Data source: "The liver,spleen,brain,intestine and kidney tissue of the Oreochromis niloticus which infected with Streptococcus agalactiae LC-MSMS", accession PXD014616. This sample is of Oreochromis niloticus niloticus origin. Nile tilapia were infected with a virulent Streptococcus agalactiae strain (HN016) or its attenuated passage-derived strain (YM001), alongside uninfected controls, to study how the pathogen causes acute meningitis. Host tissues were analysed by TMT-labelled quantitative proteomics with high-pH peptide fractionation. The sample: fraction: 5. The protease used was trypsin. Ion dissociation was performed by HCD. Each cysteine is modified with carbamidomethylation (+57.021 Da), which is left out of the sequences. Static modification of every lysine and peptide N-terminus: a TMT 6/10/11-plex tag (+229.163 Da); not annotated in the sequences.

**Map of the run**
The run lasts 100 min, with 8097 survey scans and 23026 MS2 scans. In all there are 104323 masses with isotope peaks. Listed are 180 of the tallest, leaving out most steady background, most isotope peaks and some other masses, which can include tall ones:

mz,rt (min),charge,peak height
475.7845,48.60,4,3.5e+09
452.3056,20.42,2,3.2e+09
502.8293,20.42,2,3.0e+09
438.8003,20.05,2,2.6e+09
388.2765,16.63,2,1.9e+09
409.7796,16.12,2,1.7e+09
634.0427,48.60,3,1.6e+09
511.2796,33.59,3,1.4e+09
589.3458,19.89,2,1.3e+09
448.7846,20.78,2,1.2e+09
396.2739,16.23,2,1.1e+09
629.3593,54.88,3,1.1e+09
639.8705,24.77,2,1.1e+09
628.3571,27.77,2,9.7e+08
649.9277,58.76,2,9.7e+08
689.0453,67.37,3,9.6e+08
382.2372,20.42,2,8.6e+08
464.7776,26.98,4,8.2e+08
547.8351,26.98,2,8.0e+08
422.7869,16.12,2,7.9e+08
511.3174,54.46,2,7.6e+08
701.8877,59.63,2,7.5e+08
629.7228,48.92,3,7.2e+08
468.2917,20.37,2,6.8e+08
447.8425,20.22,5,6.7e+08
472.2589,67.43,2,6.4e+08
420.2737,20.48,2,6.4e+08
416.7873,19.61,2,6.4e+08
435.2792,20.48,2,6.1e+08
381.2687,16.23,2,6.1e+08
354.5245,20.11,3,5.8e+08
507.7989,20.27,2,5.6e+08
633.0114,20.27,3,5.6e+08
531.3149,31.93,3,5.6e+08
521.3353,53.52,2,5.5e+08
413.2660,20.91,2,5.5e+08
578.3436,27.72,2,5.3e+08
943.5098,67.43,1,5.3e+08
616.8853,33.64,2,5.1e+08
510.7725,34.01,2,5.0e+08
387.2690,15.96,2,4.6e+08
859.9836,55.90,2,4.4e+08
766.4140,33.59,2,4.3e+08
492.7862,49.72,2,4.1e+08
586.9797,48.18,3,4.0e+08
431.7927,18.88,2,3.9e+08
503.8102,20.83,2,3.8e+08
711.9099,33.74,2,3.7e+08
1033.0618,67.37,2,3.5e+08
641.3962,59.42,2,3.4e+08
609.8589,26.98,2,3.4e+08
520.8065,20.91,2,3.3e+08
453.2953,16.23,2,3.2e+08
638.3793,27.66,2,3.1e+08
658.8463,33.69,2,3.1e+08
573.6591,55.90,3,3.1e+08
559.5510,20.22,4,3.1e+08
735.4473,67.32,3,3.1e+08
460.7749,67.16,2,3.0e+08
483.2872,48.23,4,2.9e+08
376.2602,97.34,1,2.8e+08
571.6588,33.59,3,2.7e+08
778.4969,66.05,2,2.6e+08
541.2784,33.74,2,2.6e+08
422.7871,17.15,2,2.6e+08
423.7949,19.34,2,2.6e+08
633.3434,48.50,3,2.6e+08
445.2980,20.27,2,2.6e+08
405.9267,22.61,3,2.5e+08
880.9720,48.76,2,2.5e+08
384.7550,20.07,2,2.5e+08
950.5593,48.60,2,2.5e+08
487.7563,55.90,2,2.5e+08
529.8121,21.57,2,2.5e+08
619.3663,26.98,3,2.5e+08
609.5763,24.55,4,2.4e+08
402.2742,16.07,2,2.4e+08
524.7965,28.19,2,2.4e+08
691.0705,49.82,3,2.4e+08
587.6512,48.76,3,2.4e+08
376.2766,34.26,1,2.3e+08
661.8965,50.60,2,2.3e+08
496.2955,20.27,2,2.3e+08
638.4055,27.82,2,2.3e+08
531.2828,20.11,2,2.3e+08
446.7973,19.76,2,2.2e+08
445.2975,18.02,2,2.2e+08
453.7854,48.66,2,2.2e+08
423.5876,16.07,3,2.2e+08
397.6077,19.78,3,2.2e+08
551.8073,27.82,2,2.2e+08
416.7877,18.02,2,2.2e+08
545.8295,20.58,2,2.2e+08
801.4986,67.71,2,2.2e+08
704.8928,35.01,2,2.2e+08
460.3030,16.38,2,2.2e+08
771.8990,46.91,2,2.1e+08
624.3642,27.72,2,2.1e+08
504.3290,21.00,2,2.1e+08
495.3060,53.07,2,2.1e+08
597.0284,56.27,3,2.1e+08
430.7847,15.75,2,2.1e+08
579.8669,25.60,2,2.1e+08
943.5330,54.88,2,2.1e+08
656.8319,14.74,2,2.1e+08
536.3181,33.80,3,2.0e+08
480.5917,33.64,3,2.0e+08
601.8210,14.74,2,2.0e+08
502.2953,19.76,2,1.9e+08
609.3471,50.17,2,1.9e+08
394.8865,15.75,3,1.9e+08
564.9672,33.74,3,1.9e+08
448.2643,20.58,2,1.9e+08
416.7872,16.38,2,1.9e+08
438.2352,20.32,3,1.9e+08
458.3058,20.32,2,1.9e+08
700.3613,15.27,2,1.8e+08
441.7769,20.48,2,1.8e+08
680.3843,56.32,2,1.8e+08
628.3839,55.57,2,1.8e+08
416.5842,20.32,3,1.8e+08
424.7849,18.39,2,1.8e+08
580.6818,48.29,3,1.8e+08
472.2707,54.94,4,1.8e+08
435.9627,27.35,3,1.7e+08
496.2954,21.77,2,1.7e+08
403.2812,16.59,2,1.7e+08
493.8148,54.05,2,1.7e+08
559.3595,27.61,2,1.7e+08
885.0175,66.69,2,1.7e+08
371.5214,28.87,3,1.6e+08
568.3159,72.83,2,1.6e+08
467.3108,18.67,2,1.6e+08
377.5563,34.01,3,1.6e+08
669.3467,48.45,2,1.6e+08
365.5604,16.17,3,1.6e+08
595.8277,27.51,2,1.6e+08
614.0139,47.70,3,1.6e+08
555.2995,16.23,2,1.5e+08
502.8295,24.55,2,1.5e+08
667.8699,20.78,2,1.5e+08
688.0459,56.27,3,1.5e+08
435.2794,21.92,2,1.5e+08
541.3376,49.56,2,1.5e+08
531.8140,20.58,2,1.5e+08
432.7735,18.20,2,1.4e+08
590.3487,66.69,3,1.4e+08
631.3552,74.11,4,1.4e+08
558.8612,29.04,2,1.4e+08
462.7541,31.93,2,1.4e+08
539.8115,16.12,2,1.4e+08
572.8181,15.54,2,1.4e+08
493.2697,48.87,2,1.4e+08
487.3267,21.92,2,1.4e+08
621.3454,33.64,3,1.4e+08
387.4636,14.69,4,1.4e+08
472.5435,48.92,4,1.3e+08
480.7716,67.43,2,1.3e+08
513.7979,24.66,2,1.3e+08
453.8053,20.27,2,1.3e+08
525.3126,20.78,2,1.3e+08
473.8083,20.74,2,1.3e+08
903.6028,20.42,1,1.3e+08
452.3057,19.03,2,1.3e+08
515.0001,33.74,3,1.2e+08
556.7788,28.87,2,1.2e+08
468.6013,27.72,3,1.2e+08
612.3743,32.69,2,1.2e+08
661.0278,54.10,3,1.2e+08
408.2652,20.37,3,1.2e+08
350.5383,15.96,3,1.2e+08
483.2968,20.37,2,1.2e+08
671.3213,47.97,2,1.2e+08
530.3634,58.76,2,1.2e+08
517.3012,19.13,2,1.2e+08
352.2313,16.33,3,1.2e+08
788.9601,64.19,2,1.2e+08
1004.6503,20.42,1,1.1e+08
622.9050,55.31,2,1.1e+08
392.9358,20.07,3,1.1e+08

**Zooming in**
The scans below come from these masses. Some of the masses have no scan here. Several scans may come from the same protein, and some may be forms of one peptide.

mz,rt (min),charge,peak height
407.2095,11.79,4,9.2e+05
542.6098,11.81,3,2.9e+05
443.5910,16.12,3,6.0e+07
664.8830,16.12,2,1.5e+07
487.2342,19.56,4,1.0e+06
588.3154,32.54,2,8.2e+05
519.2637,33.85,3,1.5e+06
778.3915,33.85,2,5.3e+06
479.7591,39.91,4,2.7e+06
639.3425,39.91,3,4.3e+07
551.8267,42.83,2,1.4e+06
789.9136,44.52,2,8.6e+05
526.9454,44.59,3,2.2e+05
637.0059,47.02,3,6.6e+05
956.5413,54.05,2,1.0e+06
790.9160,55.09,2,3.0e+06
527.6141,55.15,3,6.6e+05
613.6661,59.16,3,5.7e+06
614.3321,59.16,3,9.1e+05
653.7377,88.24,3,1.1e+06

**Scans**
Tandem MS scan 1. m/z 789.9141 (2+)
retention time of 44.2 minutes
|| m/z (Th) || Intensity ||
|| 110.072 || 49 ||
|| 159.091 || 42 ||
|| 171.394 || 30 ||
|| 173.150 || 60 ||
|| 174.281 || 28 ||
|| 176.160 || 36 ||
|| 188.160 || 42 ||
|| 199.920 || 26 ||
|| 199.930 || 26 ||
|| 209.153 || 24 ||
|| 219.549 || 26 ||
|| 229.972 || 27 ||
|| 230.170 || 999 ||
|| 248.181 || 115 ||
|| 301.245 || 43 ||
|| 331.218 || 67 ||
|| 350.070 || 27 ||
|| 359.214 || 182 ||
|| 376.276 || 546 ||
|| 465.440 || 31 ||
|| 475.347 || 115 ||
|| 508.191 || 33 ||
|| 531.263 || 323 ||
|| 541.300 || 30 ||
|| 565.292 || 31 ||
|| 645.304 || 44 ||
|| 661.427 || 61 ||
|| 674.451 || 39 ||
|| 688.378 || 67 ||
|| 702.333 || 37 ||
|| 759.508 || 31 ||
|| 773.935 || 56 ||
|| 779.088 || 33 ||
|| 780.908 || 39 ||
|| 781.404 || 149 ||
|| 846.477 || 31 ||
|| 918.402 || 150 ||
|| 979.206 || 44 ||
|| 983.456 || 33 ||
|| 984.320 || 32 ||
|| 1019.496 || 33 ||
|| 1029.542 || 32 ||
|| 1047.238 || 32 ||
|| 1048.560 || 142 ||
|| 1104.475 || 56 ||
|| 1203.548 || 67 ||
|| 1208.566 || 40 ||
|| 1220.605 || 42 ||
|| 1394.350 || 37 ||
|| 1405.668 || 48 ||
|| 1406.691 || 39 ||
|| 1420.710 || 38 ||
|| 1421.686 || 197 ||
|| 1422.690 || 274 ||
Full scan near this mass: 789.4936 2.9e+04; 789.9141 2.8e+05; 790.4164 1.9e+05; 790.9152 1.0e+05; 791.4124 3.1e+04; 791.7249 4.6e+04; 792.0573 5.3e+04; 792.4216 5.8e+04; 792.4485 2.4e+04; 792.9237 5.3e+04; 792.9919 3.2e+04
ID: EGDNGSEWVK (confidence 0.99)
From: IQ motif containing GTPase activating protein 1 (IQGAP1, A0A669CAF0)
Matched peaks: Imm-W 159.091, intact tag 230.170, a1 331.218, b1 359.214, y1 376.276, y2 475.347, b3 531.263, b4 645.304, y3 661.427, b5 702.333, precursor-H2O^2 780.908, precursor-NH3^2 781.404, b7 918.402, y7 1048.560, b8 1104.475, b9 1203.548, y9 1220.605

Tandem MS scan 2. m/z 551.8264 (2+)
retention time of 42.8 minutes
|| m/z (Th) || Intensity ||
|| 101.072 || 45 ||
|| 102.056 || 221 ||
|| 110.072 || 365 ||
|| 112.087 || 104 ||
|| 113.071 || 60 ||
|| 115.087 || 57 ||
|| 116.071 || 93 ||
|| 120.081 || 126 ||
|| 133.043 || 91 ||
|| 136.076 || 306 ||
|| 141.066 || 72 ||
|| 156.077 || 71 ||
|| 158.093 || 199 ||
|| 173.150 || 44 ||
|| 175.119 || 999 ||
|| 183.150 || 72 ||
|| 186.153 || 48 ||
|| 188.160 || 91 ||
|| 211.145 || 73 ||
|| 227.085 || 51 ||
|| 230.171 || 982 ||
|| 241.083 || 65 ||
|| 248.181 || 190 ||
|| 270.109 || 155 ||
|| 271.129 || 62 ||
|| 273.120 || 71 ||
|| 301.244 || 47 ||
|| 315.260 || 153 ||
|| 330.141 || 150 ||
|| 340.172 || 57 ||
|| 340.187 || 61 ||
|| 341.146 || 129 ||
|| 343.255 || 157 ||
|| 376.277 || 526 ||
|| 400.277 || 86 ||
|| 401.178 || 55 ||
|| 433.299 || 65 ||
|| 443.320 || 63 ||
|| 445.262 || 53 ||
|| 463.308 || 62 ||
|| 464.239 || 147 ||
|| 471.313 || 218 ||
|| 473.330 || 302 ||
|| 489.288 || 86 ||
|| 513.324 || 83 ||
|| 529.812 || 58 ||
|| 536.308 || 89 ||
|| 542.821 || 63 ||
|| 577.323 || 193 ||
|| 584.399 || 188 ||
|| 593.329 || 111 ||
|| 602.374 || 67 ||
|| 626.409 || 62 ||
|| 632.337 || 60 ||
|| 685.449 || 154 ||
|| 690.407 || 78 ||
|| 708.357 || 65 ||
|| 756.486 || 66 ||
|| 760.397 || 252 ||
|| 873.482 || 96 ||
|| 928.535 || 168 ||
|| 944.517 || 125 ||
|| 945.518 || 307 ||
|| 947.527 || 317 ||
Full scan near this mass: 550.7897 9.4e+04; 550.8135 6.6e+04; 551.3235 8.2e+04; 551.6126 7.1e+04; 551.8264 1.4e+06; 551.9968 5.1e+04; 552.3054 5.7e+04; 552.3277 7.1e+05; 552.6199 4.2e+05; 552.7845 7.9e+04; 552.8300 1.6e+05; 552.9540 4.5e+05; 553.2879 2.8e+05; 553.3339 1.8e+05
ID: LGALTAGDR (confidence 0.99)
From: carnitine O-palmitoyltransferase (LOC100704930, A0A669B9T7)
Matched peaks: Imm-R-NH3 112.087, y1-NH3 158.093, y1 175.119, intact tag 230.171, y2-NH3 273.120, a1 315.260, y3-NH3 330.141, b1 343.255, b2 400.277, y4-NH3 401.178, a3 443.320, b3 471.313, precursor-H2O^2 542.821, b4 584.399, y6 632.337, b5 685.449, b6 756.486, y8 760.397, b8 928.535

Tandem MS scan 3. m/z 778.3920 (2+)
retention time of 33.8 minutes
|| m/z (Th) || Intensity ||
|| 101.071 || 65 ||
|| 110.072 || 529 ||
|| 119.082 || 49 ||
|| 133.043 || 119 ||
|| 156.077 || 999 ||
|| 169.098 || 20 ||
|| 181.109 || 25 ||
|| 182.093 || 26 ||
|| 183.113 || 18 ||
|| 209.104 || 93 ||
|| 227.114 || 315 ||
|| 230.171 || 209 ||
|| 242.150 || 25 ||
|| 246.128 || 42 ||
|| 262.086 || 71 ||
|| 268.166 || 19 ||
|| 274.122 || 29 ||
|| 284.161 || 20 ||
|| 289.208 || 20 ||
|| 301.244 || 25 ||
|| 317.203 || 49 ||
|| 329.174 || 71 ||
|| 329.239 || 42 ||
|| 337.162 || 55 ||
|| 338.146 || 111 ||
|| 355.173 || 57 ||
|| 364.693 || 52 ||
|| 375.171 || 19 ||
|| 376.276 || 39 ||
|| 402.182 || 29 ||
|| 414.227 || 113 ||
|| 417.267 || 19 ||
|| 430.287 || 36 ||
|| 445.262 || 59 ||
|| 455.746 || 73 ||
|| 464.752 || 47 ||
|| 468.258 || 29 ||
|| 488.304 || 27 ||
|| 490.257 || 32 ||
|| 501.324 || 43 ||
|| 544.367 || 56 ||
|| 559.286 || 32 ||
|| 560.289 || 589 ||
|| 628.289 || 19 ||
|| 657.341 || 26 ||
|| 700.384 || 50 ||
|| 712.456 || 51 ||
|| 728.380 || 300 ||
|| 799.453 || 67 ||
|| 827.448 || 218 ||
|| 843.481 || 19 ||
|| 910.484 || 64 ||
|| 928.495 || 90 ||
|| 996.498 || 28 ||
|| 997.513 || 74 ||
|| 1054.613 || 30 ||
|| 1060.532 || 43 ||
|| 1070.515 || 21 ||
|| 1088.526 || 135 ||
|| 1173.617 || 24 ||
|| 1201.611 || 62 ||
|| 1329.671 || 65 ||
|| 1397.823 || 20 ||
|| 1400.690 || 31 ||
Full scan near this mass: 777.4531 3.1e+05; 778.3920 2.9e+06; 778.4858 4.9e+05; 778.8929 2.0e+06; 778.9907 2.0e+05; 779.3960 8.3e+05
ID: SQDPAVTCIQAH (confidence 0.99)
From: IQ motif containing GTPase activating protein 1 (IQGAP1, A0A669CAF0)
Matched peaks: Imm-Q 101.071, Imm-H 110.072, Imm-C(cam) 133.043, y1 156.077, internal PA 169.098, y2-H2O 209.104, y2 227.114, intact tag 230.171, internal IQ 242.150, internal CI-CO 246.128, internal TC 262.086, internal PAV 268.166, internal CI 274.122, a1 289.208, b1 317.203, y3-H2O 337.162, y3-NH3 338.146, y3 355.173, internal TCI 375.171, internal CIQ 402.182, a2 417.267, b2 445.262, y4 468.258, b3 560.289, y5 628.289, b4 657.341, a5 700.384, b5 728.380, a6 799.453, b6 827.448, b7-H2O 910.484, b7 928.495, y9 996.498, a8 1060.532, b8-H2O 1070.515, b8 1088.526, a9 1173.617, b9 1201.611, b10 1329.671

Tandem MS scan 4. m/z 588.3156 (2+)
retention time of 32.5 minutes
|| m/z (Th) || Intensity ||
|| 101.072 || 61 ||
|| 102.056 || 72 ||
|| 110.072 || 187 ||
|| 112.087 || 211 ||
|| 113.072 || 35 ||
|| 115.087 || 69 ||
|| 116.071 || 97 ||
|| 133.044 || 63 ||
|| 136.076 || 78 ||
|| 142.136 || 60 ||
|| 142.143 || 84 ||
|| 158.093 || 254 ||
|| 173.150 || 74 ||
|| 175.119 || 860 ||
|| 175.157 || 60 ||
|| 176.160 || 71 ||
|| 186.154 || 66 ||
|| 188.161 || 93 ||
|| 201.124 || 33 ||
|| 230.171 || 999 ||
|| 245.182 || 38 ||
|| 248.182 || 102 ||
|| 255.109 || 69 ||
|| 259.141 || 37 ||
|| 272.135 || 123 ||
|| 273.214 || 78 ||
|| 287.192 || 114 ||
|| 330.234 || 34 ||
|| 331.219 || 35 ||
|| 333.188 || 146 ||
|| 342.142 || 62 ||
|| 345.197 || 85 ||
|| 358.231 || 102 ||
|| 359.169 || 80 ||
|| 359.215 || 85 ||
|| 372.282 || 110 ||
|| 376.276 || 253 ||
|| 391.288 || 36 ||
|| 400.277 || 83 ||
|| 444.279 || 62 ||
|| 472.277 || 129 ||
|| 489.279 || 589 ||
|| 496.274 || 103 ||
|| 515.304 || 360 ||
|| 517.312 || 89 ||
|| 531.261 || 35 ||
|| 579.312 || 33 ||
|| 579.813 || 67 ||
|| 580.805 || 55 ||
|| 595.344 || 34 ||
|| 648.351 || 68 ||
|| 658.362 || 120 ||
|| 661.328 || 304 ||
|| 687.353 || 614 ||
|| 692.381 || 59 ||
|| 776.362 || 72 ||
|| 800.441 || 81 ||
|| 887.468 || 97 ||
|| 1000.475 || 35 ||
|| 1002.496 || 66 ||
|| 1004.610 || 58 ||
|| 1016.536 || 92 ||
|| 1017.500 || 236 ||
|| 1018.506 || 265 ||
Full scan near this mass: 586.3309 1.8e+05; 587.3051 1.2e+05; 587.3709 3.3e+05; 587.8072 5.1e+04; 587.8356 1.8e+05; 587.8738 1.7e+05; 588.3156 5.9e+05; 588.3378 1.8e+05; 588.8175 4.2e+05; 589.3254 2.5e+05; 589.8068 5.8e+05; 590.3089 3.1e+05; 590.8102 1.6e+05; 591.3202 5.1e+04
ID: GIDGDLSNR (confidence 0.99)
From: Synaptopodin 2 (SYNPO2, A0A669ERW5)
Matched peaks: Imm-R-NH3 112.087, y1-NH3 158.093, y1 175.119, internal LS 201.124, intact tag 230.171, y2-NH3 272.135, b1 287.192, y3-NH3 359.169, a2 372.282, b2 400.277, y4 489.279, b3 515.304, precursor-H2O^2 579.312, y6 661.328, b5 687.353, y7 776.362, b6 800.441, b7 887.468

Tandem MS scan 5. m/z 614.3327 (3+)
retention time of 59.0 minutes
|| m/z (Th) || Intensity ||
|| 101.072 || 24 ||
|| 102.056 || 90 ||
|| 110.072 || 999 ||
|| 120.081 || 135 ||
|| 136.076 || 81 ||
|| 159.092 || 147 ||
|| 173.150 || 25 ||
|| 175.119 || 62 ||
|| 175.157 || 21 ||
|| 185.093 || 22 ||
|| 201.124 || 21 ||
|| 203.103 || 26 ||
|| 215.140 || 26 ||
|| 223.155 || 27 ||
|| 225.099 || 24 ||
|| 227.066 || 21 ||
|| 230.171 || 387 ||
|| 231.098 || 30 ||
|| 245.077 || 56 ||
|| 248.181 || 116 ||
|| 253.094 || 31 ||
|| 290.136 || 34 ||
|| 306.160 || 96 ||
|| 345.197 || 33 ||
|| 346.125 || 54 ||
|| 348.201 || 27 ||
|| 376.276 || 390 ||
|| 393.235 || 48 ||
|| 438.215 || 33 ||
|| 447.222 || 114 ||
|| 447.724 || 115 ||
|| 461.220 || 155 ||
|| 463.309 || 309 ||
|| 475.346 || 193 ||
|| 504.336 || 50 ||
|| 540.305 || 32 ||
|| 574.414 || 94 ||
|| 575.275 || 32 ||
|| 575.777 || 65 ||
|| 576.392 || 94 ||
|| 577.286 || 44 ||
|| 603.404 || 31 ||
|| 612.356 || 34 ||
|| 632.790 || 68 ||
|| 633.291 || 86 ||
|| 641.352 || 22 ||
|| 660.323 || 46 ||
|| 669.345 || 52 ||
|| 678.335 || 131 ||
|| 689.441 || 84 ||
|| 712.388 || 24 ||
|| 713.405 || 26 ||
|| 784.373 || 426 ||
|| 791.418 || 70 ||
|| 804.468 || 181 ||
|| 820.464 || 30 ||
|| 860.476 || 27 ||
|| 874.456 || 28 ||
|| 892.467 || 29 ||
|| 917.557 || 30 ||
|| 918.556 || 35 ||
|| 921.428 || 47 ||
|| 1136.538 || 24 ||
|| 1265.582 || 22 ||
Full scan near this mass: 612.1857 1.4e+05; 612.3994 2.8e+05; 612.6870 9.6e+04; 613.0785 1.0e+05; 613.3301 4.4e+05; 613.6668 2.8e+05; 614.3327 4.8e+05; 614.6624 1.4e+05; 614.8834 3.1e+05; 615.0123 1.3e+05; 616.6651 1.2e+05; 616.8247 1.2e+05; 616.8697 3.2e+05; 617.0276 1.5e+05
ID: YFEDHIDDVVK as its M+3 isotope (confidence 0.99)
From: IQ motif containing GTPase activating protein 1 (IQGAP1, A0A669CAF0)
Matched peaks: Imm-E 102.056, Imm-H 110.072, Imm-F 120.081, Imm-Y 136.076, internal DH-CO 225.099, internal ED-H2O 227.066, intact tag 230.171, internal ED 245.077, internal DH 253.094, y1 376.276, b1 393.235, b5^2 461.220, y2 475.346, b2 540.305, y3 574.414, b7^2 575.275, b7^2 M+1 575.777, b8^2 632.790, b8^2 M+1 633.291, a3 641.352, b3 669.345, y4 689.441, b4 784.373, y5 804.468, y6 917.557, y6 M+1 918.556, b5 921.428

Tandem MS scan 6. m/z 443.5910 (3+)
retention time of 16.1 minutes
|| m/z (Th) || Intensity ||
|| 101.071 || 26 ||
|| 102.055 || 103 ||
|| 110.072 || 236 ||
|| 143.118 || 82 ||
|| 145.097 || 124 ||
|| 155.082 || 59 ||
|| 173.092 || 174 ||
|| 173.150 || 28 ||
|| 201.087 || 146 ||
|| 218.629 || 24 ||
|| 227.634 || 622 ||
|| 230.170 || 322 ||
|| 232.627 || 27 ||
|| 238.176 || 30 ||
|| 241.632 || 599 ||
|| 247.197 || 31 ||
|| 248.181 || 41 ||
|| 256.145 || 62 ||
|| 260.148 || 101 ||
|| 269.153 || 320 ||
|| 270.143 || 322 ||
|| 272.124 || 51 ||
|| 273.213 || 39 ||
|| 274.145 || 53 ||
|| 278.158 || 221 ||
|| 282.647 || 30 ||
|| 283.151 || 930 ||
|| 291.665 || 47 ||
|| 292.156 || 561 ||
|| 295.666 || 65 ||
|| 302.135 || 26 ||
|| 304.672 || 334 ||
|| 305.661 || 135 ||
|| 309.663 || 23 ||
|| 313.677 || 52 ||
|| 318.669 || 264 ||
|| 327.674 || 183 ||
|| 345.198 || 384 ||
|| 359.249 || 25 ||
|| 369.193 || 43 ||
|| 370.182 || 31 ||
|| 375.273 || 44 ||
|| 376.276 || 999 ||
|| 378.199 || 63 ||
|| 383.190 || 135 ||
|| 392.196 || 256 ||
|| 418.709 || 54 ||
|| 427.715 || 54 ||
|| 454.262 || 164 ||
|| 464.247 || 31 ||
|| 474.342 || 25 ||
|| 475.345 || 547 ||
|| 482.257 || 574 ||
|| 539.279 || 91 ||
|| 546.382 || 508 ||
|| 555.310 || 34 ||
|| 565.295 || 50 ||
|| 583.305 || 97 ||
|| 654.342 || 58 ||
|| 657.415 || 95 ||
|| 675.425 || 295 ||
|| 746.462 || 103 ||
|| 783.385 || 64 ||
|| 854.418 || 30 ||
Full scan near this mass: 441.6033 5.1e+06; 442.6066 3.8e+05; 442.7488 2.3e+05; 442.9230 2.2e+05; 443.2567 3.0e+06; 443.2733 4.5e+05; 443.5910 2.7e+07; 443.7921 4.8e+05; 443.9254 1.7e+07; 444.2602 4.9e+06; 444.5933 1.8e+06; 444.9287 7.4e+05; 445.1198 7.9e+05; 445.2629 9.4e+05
ID: DHTAEAVK (confidence 0.99)
From: a variant or close relative of IQ motif containing GTPase activating protein 1 (IQGAP1, A0A669CAF0)
Matched peaks: Imm-E 102.055, Imm-H 110.072, internal TA-CO 145.097, internal TA-H2O 155.082, internal TA 173.092, internal AE 201.087, intact tag 230.170, b2-H2O^2 232.627, y2^2 238.176, b2^2 241.632, internal AEA 272.124, b3-H2O^2 283.151, b3^2 292.156, internal TAE 302.135, b4-H2O^2 318.669, b4^2 327.674, b1 345.198, y1-NH3 359.249, y1 376.276, b5-H2O^2 383.190, b5^2 392.196, b6-H2O^2 418.709, b6^2 427.715, a2 454.262, b2-H2O 464.247, y2 475.345, b2 482.257, y3 546.382, a3 555.310, b3-H2O 565.295, b3 583.305, b4 654.342, y4-H2O 657.415, y4 675.425, y5 746.462, b5 783.385, b6 854.418

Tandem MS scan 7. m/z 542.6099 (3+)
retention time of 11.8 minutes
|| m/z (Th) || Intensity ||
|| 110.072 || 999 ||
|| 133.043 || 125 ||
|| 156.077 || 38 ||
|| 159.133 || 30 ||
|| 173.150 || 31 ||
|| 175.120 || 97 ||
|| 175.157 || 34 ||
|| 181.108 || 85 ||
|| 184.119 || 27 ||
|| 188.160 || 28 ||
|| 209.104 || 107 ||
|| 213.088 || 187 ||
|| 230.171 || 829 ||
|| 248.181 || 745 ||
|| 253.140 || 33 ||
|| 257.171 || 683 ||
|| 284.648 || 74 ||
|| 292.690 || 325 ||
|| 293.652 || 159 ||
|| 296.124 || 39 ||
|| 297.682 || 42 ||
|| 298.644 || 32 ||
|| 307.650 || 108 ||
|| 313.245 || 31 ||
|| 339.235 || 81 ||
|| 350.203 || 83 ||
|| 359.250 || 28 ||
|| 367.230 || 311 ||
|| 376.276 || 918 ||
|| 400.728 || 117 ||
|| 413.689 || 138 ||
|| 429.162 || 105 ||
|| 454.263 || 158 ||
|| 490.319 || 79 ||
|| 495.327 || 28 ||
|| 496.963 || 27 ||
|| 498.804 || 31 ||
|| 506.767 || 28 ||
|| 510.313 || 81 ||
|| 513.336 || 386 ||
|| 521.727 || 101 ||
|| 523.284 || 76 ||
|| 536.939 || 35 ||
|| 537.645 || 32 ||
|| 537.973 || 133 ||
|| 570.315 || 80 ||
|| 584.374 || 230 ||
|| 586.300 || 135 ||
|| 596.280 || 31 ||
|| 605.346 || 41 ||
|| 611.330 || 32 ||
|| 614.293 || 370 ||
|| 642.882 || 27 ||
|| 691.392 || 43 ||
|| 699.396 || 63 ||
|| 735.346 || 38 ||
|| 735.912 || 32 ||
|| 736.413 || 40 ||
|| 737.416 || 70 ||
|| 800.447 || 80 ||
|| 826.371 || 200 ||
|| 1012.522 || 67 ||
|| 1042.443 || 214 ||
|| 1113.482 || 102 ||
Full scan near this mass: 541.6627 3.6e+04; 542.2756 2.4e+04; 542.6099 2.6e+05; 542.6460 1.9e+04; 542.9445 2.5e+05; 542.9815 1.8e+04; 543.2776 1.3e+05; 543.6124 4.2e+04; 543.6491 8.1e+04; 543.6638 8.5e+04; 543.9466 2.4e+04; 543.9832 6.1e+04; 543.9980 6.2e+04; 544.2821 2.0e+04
ID: HSCPDTDAHK (confidence 0.99)
From: carnitine O-palmitoyltransferase (LOC100704930, A0A669B9T7)
Matched peaks: Imm-H 110.072, Imm-C(cam) 133.043, internal AH-CO 181.108, b1^2 184.119, internal AH 209.104, internal PD 213.088, intact tag 230.171, y2^2 257.171, y3^2 292.690, b3-H2O^2 298.644, b3^2 307.650, a1 339.235, y4^2 350.203, y1-NH3 359.250, b1 367.230, y1 376.276, y5^2 400.728, b5^2 413.689, internal PDTD 429.162, b2 454.263, y2-H2O 495.327, y7^2 506.767, y2 513.336, b7^2 521.727, precursor-NH3^3 536.939, y3 584.374, a3 586.300, b3-H2O 596.280, b3 614.293, y4 699.396, y5 800.447, b5 826.371, y7 1012.522, b7 1042.443, b8 1113.482

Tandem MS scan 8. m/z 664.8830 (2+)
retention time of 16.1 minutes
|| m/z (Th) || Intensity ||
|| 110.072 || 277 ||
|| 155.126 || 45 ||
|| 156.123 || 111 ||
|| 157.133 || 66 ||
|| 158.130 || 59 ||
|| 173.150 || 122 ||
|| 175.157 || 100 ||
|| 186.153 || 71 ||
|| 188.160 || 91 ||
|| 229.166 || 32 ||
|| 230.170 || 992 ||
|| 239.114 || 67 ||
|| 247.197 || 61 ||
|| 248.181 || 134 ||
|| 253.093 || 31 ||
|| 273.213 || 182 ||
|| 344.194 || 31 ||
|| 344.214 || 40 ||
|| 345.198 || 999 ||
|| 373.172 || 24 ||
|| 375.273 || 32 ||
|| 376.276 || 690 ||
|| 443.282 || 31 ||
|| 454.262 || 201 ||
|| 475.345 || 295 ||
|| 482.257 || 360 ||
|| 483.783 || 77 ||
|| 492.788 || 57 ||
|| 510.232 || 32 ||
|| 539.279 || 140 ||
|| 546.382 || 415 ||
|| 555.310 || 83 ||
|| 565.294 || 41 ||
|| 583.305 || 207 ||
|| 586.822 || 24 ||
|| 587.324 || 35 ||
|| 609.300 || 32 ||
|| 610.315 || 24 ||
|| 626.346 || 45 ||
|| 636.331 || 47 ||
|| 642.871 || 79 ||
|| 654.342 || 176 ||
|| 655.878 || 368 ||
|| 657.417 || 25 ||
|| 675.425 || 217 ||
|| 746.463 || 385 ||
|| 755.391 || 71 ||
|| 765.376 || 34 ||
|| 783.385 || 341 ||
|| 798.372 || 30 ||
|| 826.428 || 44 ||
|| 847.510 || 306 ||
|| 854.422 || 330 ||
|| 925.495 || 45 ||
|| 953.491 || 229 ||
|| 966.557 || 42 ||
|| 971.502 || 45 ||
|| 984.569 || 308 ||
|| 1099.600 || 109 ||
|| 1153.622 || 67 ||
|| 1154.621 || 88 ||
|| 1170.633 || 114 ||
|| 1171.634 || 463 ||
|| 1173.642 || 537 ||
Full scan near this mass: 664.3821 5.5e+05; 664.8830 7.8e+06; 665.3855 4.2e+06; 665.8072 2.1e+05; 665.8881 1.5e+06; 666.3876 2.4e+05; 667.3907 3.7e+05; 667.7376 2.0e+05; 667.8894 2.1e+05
Same neutral mass as scan 6, in a different charge state and at about the same time. Shared peaks include that scan's b4, b5, b6, y1, y2, y3, y4 and y5.
ID: DHTAEAVK (confidence 0.99)
From: a variant or close relative of IQ motif containing GTPase activating protein 1 (IQGAP1, A0A669CAF0)
Matched peaks: Imm-H 110.072, intact tag 230.170, internal HT 239.114, b1 345.198, internal TAEA 373.172, y1 376.276, a2 454.262, y2 475.345, b2 482.257, y7-H2O^2 483.783, y7^2 492.788, y3 546.382, a3 555.310, b3-H2O 565.294, b3 583.305, a4 626.346, b4-H2O 636.331, b4 654.342, precursor-H2O^2 655.878, y4-H2O 657.417, y4 675.425, y5 746.463, a5 755.391, b5-H2O 765.376, b5 783.385, a6 826.428, y6 847.510, b6 854.422, a7 925.495, b7 953.491, y7-H2O 966.557, y7 984.569

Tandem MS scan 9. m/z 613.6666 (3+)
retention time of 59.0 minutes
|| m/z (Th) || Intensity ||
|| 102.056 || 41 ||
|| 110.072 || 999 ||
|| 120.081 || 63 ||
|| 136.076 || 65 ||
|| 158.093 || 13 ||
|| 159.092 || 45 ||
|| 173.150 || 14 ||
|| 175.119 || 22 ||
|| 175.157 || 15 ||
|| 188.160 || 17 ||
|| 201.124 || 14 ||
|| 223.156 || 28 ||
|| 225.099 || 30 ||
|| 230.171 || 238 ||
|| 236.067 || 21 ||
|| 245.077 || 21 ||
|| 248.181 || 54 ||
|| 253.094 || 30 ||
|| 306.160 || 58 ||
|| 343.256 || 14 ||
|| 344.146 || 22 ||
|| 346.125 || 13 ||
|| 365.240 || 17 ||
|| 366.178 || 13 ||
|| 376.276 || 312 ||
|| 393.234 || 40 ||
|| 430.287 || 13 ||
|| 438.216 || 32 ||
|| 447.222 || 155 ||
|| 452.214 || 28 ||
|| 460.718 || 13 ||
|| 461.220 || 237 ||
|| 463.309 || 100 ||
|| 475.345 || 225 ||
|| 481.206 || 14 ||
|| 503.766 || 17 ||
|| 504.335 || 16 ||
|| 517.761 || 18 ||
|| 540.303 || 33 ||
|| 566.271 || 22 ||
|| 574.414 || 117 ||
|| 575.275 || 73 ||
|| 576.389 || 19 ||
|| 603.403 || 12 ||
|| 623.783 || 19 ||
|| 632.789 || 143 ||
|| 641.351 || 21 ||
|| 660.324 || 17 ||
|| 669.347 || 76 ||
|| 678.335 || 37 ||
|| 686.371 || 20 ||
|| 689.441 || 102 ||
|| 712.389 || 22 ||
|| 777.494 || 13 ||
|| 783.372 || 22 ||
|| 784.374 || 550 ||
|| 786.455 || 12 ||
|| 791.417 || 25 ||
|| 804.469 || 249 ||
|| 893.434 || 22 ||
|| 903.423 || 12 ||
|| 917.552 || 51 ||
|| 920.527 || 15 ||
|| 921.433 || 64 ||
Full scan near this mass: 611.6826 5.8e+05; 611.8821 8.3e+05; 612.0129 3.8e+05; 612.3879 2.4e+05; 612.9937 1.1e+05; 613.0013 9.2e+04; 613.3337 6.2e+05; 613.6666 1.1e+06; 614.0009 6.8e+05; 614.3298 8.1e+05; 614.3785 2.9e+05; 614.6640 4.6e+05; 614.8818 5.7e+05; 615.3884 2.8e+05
ID: YFEDHIDDVVK as its M+1 isotope (confidence 0.99)
From: IQ motif containing GTPase activating protein 1 (IQGAP1, A0A669CAF0)
Matched peaks: Imm-E 102.056, Imm-H 110.072, Imm-F 120.081, Imm-Y 136.076, internal DH-CO 225.099, intact tag 230.171, internal ED 245.077, internal DH 253.094, internal IDD 344.146, a1 365.240, internal DHI 366.178, y1 376.276, b1 393.234, b5-H2O^2 452.214, b5^2 461.220, y2 475.345, internal DHID 481.206, b6^2 517.761, b2 540.303, b7-H2O^2 566.271, y3 574.414, b7^2 575.275, b8-H2O^2 623.783, b8^2 632.789, a3 641.351, b3 669.347, y4 689.441, b4 784.374, y5-H2O 786.455, y5 804.469, a5 893.434, b5-H2O 903.423, y6 917.552, b5 921.433

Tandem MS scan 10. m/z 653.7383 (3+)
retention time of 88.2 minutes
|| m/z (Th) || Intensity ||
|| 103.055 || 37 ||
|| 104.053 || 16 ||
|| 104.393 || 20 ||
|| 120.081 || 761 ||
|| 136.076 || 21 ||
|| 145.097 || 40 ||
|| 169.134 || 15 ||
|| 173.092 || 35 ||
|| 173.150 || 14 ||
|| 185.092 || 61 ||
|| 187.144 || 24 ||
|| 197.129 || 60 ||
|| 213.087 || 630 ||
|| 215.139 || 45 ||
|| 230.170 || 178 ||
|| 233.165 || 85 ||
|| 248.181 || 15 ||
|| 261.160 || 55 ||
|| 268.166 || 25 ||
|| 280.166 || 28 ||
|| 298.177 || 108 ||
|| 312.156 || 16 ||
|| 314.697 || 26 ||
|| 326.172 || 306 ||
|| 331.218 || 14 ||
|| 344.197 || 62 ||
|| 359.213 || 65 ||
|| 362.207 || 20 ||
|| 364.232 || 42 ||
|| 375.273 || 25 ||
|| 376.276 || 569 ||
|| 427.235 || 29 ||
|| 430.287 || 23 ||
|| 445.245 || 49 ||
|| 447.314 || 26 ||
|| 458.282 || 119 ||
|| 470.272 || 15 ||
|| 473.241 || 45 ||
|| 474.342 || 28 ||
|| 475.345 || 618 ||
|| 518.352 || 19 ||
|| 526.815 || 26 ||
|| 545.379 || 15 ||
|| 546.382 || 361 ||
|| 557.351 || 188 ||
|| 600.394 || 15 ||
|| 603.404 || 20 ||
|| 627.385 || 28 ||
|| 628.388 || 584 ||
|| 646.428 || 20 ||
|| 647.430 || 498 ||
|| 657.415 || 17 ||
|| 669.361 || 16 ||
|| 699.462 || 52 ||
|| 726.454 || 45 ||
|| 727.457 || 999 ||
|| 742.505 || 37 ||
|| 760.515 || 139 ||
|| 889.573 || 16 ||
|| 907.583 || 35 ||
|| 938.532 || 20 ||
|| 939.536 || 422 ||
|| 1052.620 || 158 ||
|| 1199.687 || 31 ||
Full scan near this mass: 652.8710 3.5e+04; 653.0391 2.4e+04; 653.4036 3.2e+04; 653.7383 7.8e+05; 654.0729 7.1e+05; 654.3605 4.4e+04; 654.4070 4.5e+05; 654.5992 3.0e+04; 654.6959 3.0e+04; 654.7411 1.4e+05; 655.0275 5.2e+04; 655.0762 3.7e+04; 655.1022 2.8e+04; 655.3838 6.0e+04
ID: EVVAVPDLFLTAVK (confidence 0.99)
From: Presequence protease, mitochondrial (PITRM1, A0A669DE87)
Matched peaks: Imm-F 120.081, internal TA-CO 145.097, internal VP-CO 169.134, internal TA 173.092, internal PD-CO 185.092, internal LT-CO 187.144, internal VP 197.129, internal PD 213.087, internal LT 215.139, intact tag 230.170, internal LF-CO 233.165, internal LF 261.160, internal AVP 268.166, internal VPD 312.156, internal PDL 326.172, a1 331.218, internal FLT-H2O 344.197, b1 359.213, internal FLT 362.207, y1 376.276, a2 430.287, b2 458.282, internal PDLF 473.241, y2 475.345, y3 546.382, b3 557.351, a4 600.394, b4 628.388, y4 647.430, a5 699.462, b5 727.457, y5-H2O 742.505, y5 760.515, y6-H2O 889.573, y6 907.583, b7 939.536, b8 1052.620, b9 1199.687

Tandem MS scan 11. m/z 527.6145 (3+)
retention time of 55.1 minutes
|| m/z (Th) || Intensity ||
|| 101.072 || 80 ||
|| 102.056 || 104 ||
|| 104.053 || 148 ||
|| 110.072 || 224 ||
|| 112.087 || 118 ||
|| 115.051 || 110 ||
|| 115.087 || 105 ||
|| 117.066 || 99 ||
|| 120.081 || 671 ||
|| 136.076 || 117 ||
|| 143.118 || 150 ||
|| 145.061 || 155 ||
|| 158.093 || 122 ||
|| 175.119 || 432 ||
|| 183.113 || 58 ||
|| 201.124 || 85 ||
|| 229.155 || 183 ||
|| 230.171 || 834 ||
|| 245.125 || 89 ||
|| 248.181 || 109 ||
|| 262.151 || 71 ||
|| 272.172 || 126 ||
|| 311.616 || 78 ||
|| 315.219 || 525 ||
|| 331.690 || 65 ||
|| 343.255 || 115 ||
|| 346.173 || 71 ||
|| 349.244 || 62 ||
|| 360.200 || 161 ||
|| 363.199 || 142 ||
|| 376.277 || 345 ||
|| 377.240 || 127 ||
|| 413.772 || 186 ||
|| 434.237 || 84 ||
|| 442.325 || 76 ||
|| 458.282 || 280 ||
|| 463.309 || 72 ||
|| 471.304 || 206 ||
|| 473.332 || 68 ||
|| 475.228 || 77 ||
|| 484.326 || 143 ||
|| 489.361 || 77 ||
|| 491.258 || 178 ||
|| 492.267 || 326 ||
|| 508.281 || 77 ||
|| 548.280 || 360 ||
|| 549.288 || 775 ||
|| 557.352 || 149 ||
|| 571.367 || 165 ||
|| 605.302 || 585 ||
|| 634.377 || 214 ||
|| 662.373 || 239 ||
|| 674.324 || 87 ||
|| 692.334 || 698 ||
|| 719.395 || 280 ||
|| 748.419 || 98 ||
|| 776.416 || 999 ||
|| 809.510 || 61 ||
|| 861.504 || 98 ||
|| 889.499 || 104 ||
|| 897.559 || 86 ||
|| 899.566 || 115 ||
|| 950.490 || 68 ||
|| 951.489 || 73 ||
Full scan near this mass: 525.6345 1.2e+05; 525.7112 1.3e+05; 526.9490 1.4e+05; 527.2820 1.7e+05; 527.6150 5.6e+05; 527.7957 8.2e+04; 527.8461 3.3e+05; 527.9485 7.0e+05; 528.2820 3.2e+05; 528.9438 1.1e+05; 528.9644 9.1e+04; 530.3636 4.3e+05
ID: FDGIGGLSGGGATSR (confidence 0.99)
From: Galactocerebrosidase (GALC, A0A669E2B0)
Matched peaks: Imm-R-NH3 112.087, internal GG 115.051, internal SG-CO 117.066, Imm-F 120.081, internal SG 145.061, y1-NH3 158.093, y1 175.119, internal LS-H2O 183.113, internal LS 201.124, intact tag 230.171, y2-NH3 245.125, y2 262.151, y3-NH3 346.173, a1 349.244, y3 363.199, b1 377.240, y4 434.237, y5 491.258, b2 492.267, y6 548.280, b3 549.288, y7 605.302, a4 634.377, b4 662.373, y8-H2O 674.324, y8 692.334, b5 719.395, a6 748.419, b6 776.416, a7 861.504, b7 889.499

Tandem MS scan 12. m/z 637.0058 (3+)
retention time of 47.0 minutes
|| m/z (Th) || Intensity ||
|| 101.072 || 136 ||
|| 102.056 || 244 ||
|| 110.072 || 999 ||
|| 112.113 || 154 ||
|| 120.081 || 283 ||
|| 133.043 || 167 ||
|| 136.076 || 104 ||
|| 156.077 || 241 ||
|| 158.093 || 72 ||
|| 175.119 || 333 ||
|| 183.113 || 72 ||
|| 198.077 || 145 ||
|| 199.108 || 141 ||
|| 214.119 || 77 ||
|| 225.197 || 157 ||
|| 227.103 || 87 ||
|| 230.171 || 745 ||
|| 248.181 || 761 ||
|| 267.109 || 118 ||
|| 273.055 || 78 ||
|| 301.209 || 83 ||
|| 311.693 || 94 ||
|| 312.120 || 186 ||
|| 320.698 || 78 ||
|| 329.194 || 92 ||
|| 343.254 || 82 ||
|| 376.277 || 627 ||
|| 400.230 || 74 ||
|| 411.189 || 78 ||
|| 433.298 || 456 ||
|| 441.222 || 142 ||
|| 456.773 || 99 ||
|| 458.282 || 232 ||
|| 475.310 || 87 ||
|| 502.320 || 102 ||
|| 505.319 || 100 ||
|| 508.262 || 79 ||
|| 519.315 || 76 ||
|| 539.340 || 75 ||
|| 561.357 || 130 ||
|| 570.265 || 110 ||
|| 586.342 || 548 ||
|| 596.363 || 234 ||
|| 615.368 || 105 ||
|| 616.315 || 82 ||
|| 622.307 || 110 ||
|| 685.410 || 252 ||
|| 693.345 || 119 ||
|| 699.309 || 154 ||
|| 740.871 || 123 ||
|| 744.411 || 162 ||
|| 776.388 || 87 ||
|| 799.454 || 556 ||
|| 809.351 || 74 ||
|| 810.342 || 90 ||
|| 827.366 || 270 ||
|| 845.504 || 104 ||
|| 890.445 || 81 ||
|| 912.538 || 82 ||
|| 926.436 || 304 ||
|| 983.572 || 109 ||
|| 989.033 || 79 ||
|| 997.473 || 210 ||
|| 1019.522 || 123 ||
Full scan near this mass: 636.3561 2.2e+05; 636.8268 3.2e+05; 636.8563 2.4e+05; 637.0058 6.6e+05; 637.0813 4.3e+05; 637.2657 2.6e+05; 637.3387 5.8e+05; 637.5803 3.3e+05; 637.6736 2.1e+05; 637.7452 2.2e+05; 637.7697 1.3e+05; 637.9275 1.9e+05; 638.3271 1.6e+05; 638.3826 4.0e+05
ID: IDQVNLAVQEEHER (confidence 0.99)
From: IQ motif containing GTPase activating protein 1 (IQGAP1, A0A669CAF0)
Matched peaks: Imm-Q 101.072, Imm-E 102.056, Imm-H 110.072, y1-NH3 158.093, y1 175.119, intact tag 230.171, b1 343.254, y3 441.222, b2 458.282, y4 570.265, b3 586.342, b4 685.410, y5 699.309, b5 799.454, y6-H2O 809.351, y6-NH3 810.342, y6 827.366, b6 912.538, y7 926.436, b7 983.572, y8 997.473

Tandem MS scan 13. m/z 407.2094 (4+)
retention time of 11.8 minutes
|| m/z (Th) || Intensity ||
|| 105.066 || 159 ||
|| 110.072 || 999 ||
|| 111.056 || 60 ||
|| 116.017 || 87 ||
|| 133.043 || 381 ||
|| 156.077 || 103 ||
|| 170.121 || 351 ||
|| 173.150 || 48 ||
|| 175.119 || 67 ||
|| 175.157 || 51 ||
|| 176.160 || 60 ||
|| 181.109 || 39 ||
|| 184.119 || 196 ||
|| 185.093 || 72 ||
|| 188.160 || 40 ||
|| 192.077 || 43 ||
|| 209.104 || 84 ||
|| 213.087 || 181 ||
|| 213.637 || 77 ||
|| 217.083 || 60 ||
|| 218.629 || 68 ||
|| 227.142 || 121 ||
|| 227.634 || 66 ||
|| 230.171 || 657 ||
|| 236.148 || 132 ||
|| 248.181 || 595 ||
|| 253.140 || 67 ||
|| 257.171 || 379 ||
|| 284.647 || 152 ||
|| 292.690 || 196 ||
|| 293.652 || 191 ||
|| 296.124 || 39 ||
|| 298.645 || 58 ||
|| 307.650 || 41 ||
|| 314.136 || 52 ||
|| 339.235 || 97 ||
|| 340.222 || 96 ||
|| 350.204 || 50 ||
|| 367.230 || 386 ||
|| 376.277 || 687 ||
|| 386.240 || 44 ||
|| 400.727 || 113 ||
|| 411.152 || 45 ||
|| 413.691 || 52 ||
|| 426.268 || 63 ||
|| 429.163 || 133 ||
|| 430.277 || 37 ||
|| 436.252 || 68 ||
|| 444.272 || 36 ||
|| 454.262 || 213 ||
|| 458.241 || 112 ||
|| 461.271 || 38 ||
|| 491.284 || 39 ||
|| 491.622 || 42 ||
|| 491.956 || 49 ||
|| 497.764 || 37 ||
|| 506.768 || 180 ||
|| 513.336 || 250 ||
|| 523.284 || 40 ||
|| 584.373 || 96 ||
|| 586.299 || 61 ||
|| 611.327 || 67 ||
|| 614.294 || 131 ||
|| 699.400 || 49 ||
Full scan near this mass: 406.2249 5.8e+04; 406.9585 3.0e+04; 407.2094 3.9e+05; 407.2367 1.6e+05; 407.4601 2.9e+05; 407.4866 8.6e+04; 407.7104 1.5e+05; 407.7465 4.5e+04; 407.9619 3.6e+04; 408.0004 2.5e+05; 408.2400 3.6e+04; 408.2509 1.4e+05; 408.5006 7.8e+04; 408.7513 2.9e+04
The same neutral mass as scan 7, in a different charge state and at about the same time. Shared peaks include that scan's y2, y2^2, y3, y3^2, y4, y4^2, y5^2 and y7^2.
ID: HSCPDTDAHK (confidence 0.99)
From: carnitine O-palmitoyltransferase (LOC100704930, A0A669B9T7)
Matched peaks: Imm-H 110.072, Imm-C(cam) 133.043, internal AH-CO 181.109, b1^2 184.119, internal PD-CO 185.093, internal AH 209.104, internal PD 213.087, internal DT 217.083, b2-H2O^2 218.629, b2^2 227.634, intact tag 230.171, y2^2 257.171, y3^2 292.690, internal PDT-H2O 296.124, b3-H2O^2 298.645, b3^2 307.650, internal PDT 314.136, a1 339.235, y4^2 350.204, b1 367.230, y1 376.277, y5^2 400.727, b5^2 413.691, a2 426.268, internal PDTD 429.163, b2-H2O 436.252, b2 454.262, y6^2 458.241, y7-H2O^2 497.764, y7^2 506.768, y2 513.336, y3 584.373, a3 586.299, b3 614.294, y4 699.400

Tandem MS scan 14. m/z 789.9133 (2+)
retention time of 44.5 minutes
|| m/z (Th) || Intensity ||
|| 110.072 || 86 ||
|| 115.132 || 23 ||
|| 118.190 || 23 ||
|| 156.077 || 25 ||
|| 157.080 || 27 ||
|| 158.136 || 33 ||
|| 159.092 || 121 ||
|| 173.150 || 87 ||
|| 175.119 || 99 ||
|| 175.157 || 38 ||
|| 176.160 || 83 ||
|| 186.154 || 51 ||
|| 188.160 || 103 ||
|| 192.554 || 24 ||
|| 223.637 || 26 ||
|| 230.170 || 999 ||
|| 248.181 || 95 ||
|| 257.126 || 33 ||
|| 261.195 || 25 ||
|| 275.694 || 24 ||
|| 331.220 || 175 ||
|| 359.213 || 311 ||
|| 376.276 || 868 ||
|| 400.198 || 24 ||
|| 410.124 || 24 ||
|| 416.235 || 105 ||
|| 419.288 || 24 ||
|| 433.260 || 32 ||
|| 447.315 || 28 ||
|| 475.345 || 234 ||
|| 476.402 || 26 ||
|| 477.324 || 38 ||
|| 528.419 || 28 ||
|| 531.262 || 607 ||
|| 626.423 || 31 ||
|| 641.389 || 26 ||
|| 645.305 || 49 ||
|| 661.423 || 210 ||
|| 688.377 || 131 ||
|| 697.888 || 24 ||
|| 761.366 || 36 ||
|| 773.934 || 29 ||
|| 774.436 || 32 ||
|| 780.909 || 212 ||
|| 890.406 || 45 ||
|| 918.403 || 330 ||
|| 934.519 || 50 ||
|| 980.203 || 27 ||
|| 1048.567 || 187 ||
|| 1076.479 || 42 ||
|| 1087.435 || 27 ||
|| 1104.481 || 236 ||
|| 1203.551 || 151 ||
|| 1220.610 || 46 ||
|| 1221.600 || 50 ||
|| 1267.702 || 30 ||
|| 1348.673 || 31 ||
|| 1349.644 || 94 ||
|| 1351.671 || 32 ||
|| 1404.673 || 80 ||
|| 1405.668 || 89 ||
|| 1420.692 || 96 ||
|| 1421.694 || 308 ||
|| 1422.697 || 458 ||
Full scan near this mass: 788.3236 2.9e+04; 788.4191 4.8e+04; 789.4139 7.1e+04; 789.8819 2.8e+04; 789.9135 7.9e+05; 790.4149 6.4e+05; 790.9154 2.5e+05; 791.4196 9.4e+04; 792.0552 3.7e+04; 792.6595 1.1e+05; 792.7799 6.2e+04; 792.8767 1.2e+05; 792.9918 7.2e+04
The same precursor as scan 1 and at about the same time. Recurring here: scan 1's b7, b8, b9, y1, y2, y3, y7 and y9.
ID: EGDNGSEWVK (confidence 0.99)
From: IQ motif containing GTPase activating protein 1 (IQGAP1, A0A669CAF0)
Matched peaks: Imm-W 159.092, intact tag 230.170, a1 331.220, b1 359.213, y1 376.276, b2 416.235, y2 475.345, b3 531.262, b4 645.305, y3 661.423, precursor-H2O^2 780.909, a7 890.406, b7 918.403, y6 934.519, y7 1048.567, b8 1104.481, b9 1203.551, y9 1220.610

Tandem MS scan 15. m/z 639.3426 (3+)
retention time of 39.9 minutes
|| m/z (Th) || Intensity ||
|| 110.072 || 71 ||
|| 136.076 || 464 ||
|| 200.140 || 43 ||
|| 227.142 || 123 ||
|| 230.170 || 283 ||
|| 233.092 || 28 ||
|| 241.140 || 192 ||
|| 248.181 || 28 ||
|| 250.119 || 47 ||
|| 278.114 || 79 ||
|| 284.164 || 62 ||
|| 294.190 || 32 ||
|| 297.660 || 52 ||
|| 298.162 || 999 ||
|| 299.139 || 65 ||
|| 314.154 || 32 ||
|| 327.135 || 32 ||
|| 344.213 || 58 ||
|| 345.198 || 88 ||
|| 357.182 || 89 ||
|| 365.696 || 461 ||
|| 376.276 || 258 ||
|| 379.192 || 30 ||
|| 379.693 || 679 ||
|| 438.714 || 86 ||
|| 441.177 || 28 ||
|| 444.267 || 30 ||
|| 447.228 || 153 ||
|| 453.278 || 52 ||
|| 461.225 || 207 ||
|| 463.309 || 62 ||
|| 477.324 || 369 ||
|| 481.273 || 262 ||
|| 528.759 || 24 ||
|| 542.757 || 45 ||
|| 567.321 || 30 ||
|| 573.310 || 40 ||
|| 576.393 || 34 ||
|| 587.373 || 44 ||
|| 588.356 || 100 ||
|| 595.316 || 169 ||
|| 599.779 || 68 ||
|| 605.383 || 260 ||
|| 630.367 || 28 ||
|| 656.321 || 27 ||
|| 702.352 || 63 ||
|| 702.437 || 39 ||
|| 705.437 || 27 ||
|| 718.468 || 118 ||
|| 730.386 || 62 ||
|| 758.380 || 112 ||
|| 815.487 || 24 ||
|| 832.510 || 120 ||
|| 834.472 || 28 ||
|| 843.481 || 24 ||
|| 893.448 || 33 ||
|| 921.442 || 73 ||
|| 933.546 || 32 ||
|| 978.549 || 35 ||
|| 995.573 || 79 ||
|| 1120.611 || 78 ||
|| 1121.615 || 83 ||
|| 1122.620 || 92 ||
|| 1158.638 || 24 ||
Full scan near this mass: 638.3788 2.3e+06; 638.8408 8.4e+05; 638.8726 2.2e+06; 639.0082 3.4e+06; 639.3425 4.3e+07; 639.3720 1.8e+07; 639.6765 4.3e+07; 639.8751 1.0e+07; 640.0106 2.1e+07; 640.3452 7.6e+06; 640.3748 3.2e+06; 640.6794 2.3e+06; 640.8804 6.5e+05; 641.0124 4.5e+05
ID: GGHNYYYNLQTK (confidence 0.99)
From: IQ motif containing GTPase activating protein 1 (IQGAP1, A0A669CAF0)
Matched peaks: Imm-H 110.072, Imm-Y 136.076, intact tag 230.170, b3^2 241.140, internal NY-CO 250.119, internal NY 278.114, y3-H2O^2 294.190, b4^2 298.162, internal YY-CO 299.139, internal YY 327.135, b2 344.213, y1 376.276, b5^2 379.693, internal NYY 441.177, a3 453.278, b6^2 461.225, y2 477.324, b3 481.273, b7^2 542.757, a4 567.321, y3-H2O 587.373, y3-NH3 588.356, b4 595.316, b8^2 599.779, y3 605.383, b9^2 656.321, y4 718.468, a5 730.386, b5 758.380, y5-NH3 815.487, y5 832.510, a6 893.448, b6 921.442, y6-NH3 978.549, y6 995.573, y7 1158.638
Likely co-fragmented peptide: DVEEISK (2+, m/z 639.37): b2 444.267, y2 463.309, b3 573.310, y3 576.393, b4 702.352, y4 705.437, y6 933.546

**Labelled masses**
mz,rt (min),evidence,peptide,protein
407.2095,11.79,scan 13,HSCPDTDAHK,carnitine O-palmitoyltransferase (A0A669B9T7)
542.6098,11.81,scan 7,HSCPDTDAHK,carnitine O-palmitoyltransferase (A0A669B9T7)
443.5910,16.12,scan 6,DHTAEAVK,a variant or close relative of IQGAP1
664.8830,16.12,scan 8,DHTAEAVK,a variant or close relative of IQGAP1
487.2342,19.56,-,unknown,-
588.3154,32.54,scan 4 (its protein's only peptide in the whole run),GIDGDLSNR,SYNPO2 (rests on one peptide)
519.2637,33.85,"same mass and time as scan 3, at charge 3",SQDPAVTCIQAH,IQGAP1
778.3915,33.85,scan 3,SQDPAVTCIQAH,IQGAP1
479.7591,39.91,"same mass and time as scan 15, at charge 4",GGHNYYYNLQTK,IQGAP1
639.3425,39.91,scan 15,GGHNYYYNLQTK,IQGAP1
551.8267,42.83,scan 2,LGALTAGDR,carnitine O-palmitoyltransferase (A0A669B9T7)
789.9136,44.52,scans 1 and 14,EGDNGSEWVK,IQGAP1
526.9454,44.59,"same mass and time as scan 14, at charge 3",EGDNGSEWVK,IQGAP1
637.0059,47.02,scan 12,IDQVNLAVQEEHER,IQGAP1
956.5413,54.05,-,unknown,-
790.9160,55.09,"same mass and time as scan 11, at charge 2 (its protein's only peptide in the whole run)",FDGIGGLSGGGATSR,GALC (rests on one peptide)
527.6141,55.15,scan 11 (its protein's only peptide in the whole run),FDGIGGLSGGGATSR,GALC (rests on one peptide)
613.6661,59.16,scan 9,YFEDHIDDVVK as its M+1 isotope,IQGAP1
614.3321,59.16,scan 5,YFEDHIDDVVK as its M+3 isotope,IQGAP1
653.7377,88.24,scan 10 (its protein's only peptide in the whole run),EVVAVPDLFLTAVK,PITRM1 (rests on one peptide)

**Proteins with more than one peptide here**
- Scans 1, 3, 5, 6, 8, 9, 12, 14 and 15: 6 peptides of IQ motif containing GTPase activating protein 1 (IQGAP1, A0A669CAF0) or of its close relatives.
- Scans 2, 7 and 13: 2 peptides of carnitine O-palmitoyltransferase (LOC100704930, A0A669B9T7). These scans cover residues 383-391 and 744-753 of its 790 residues.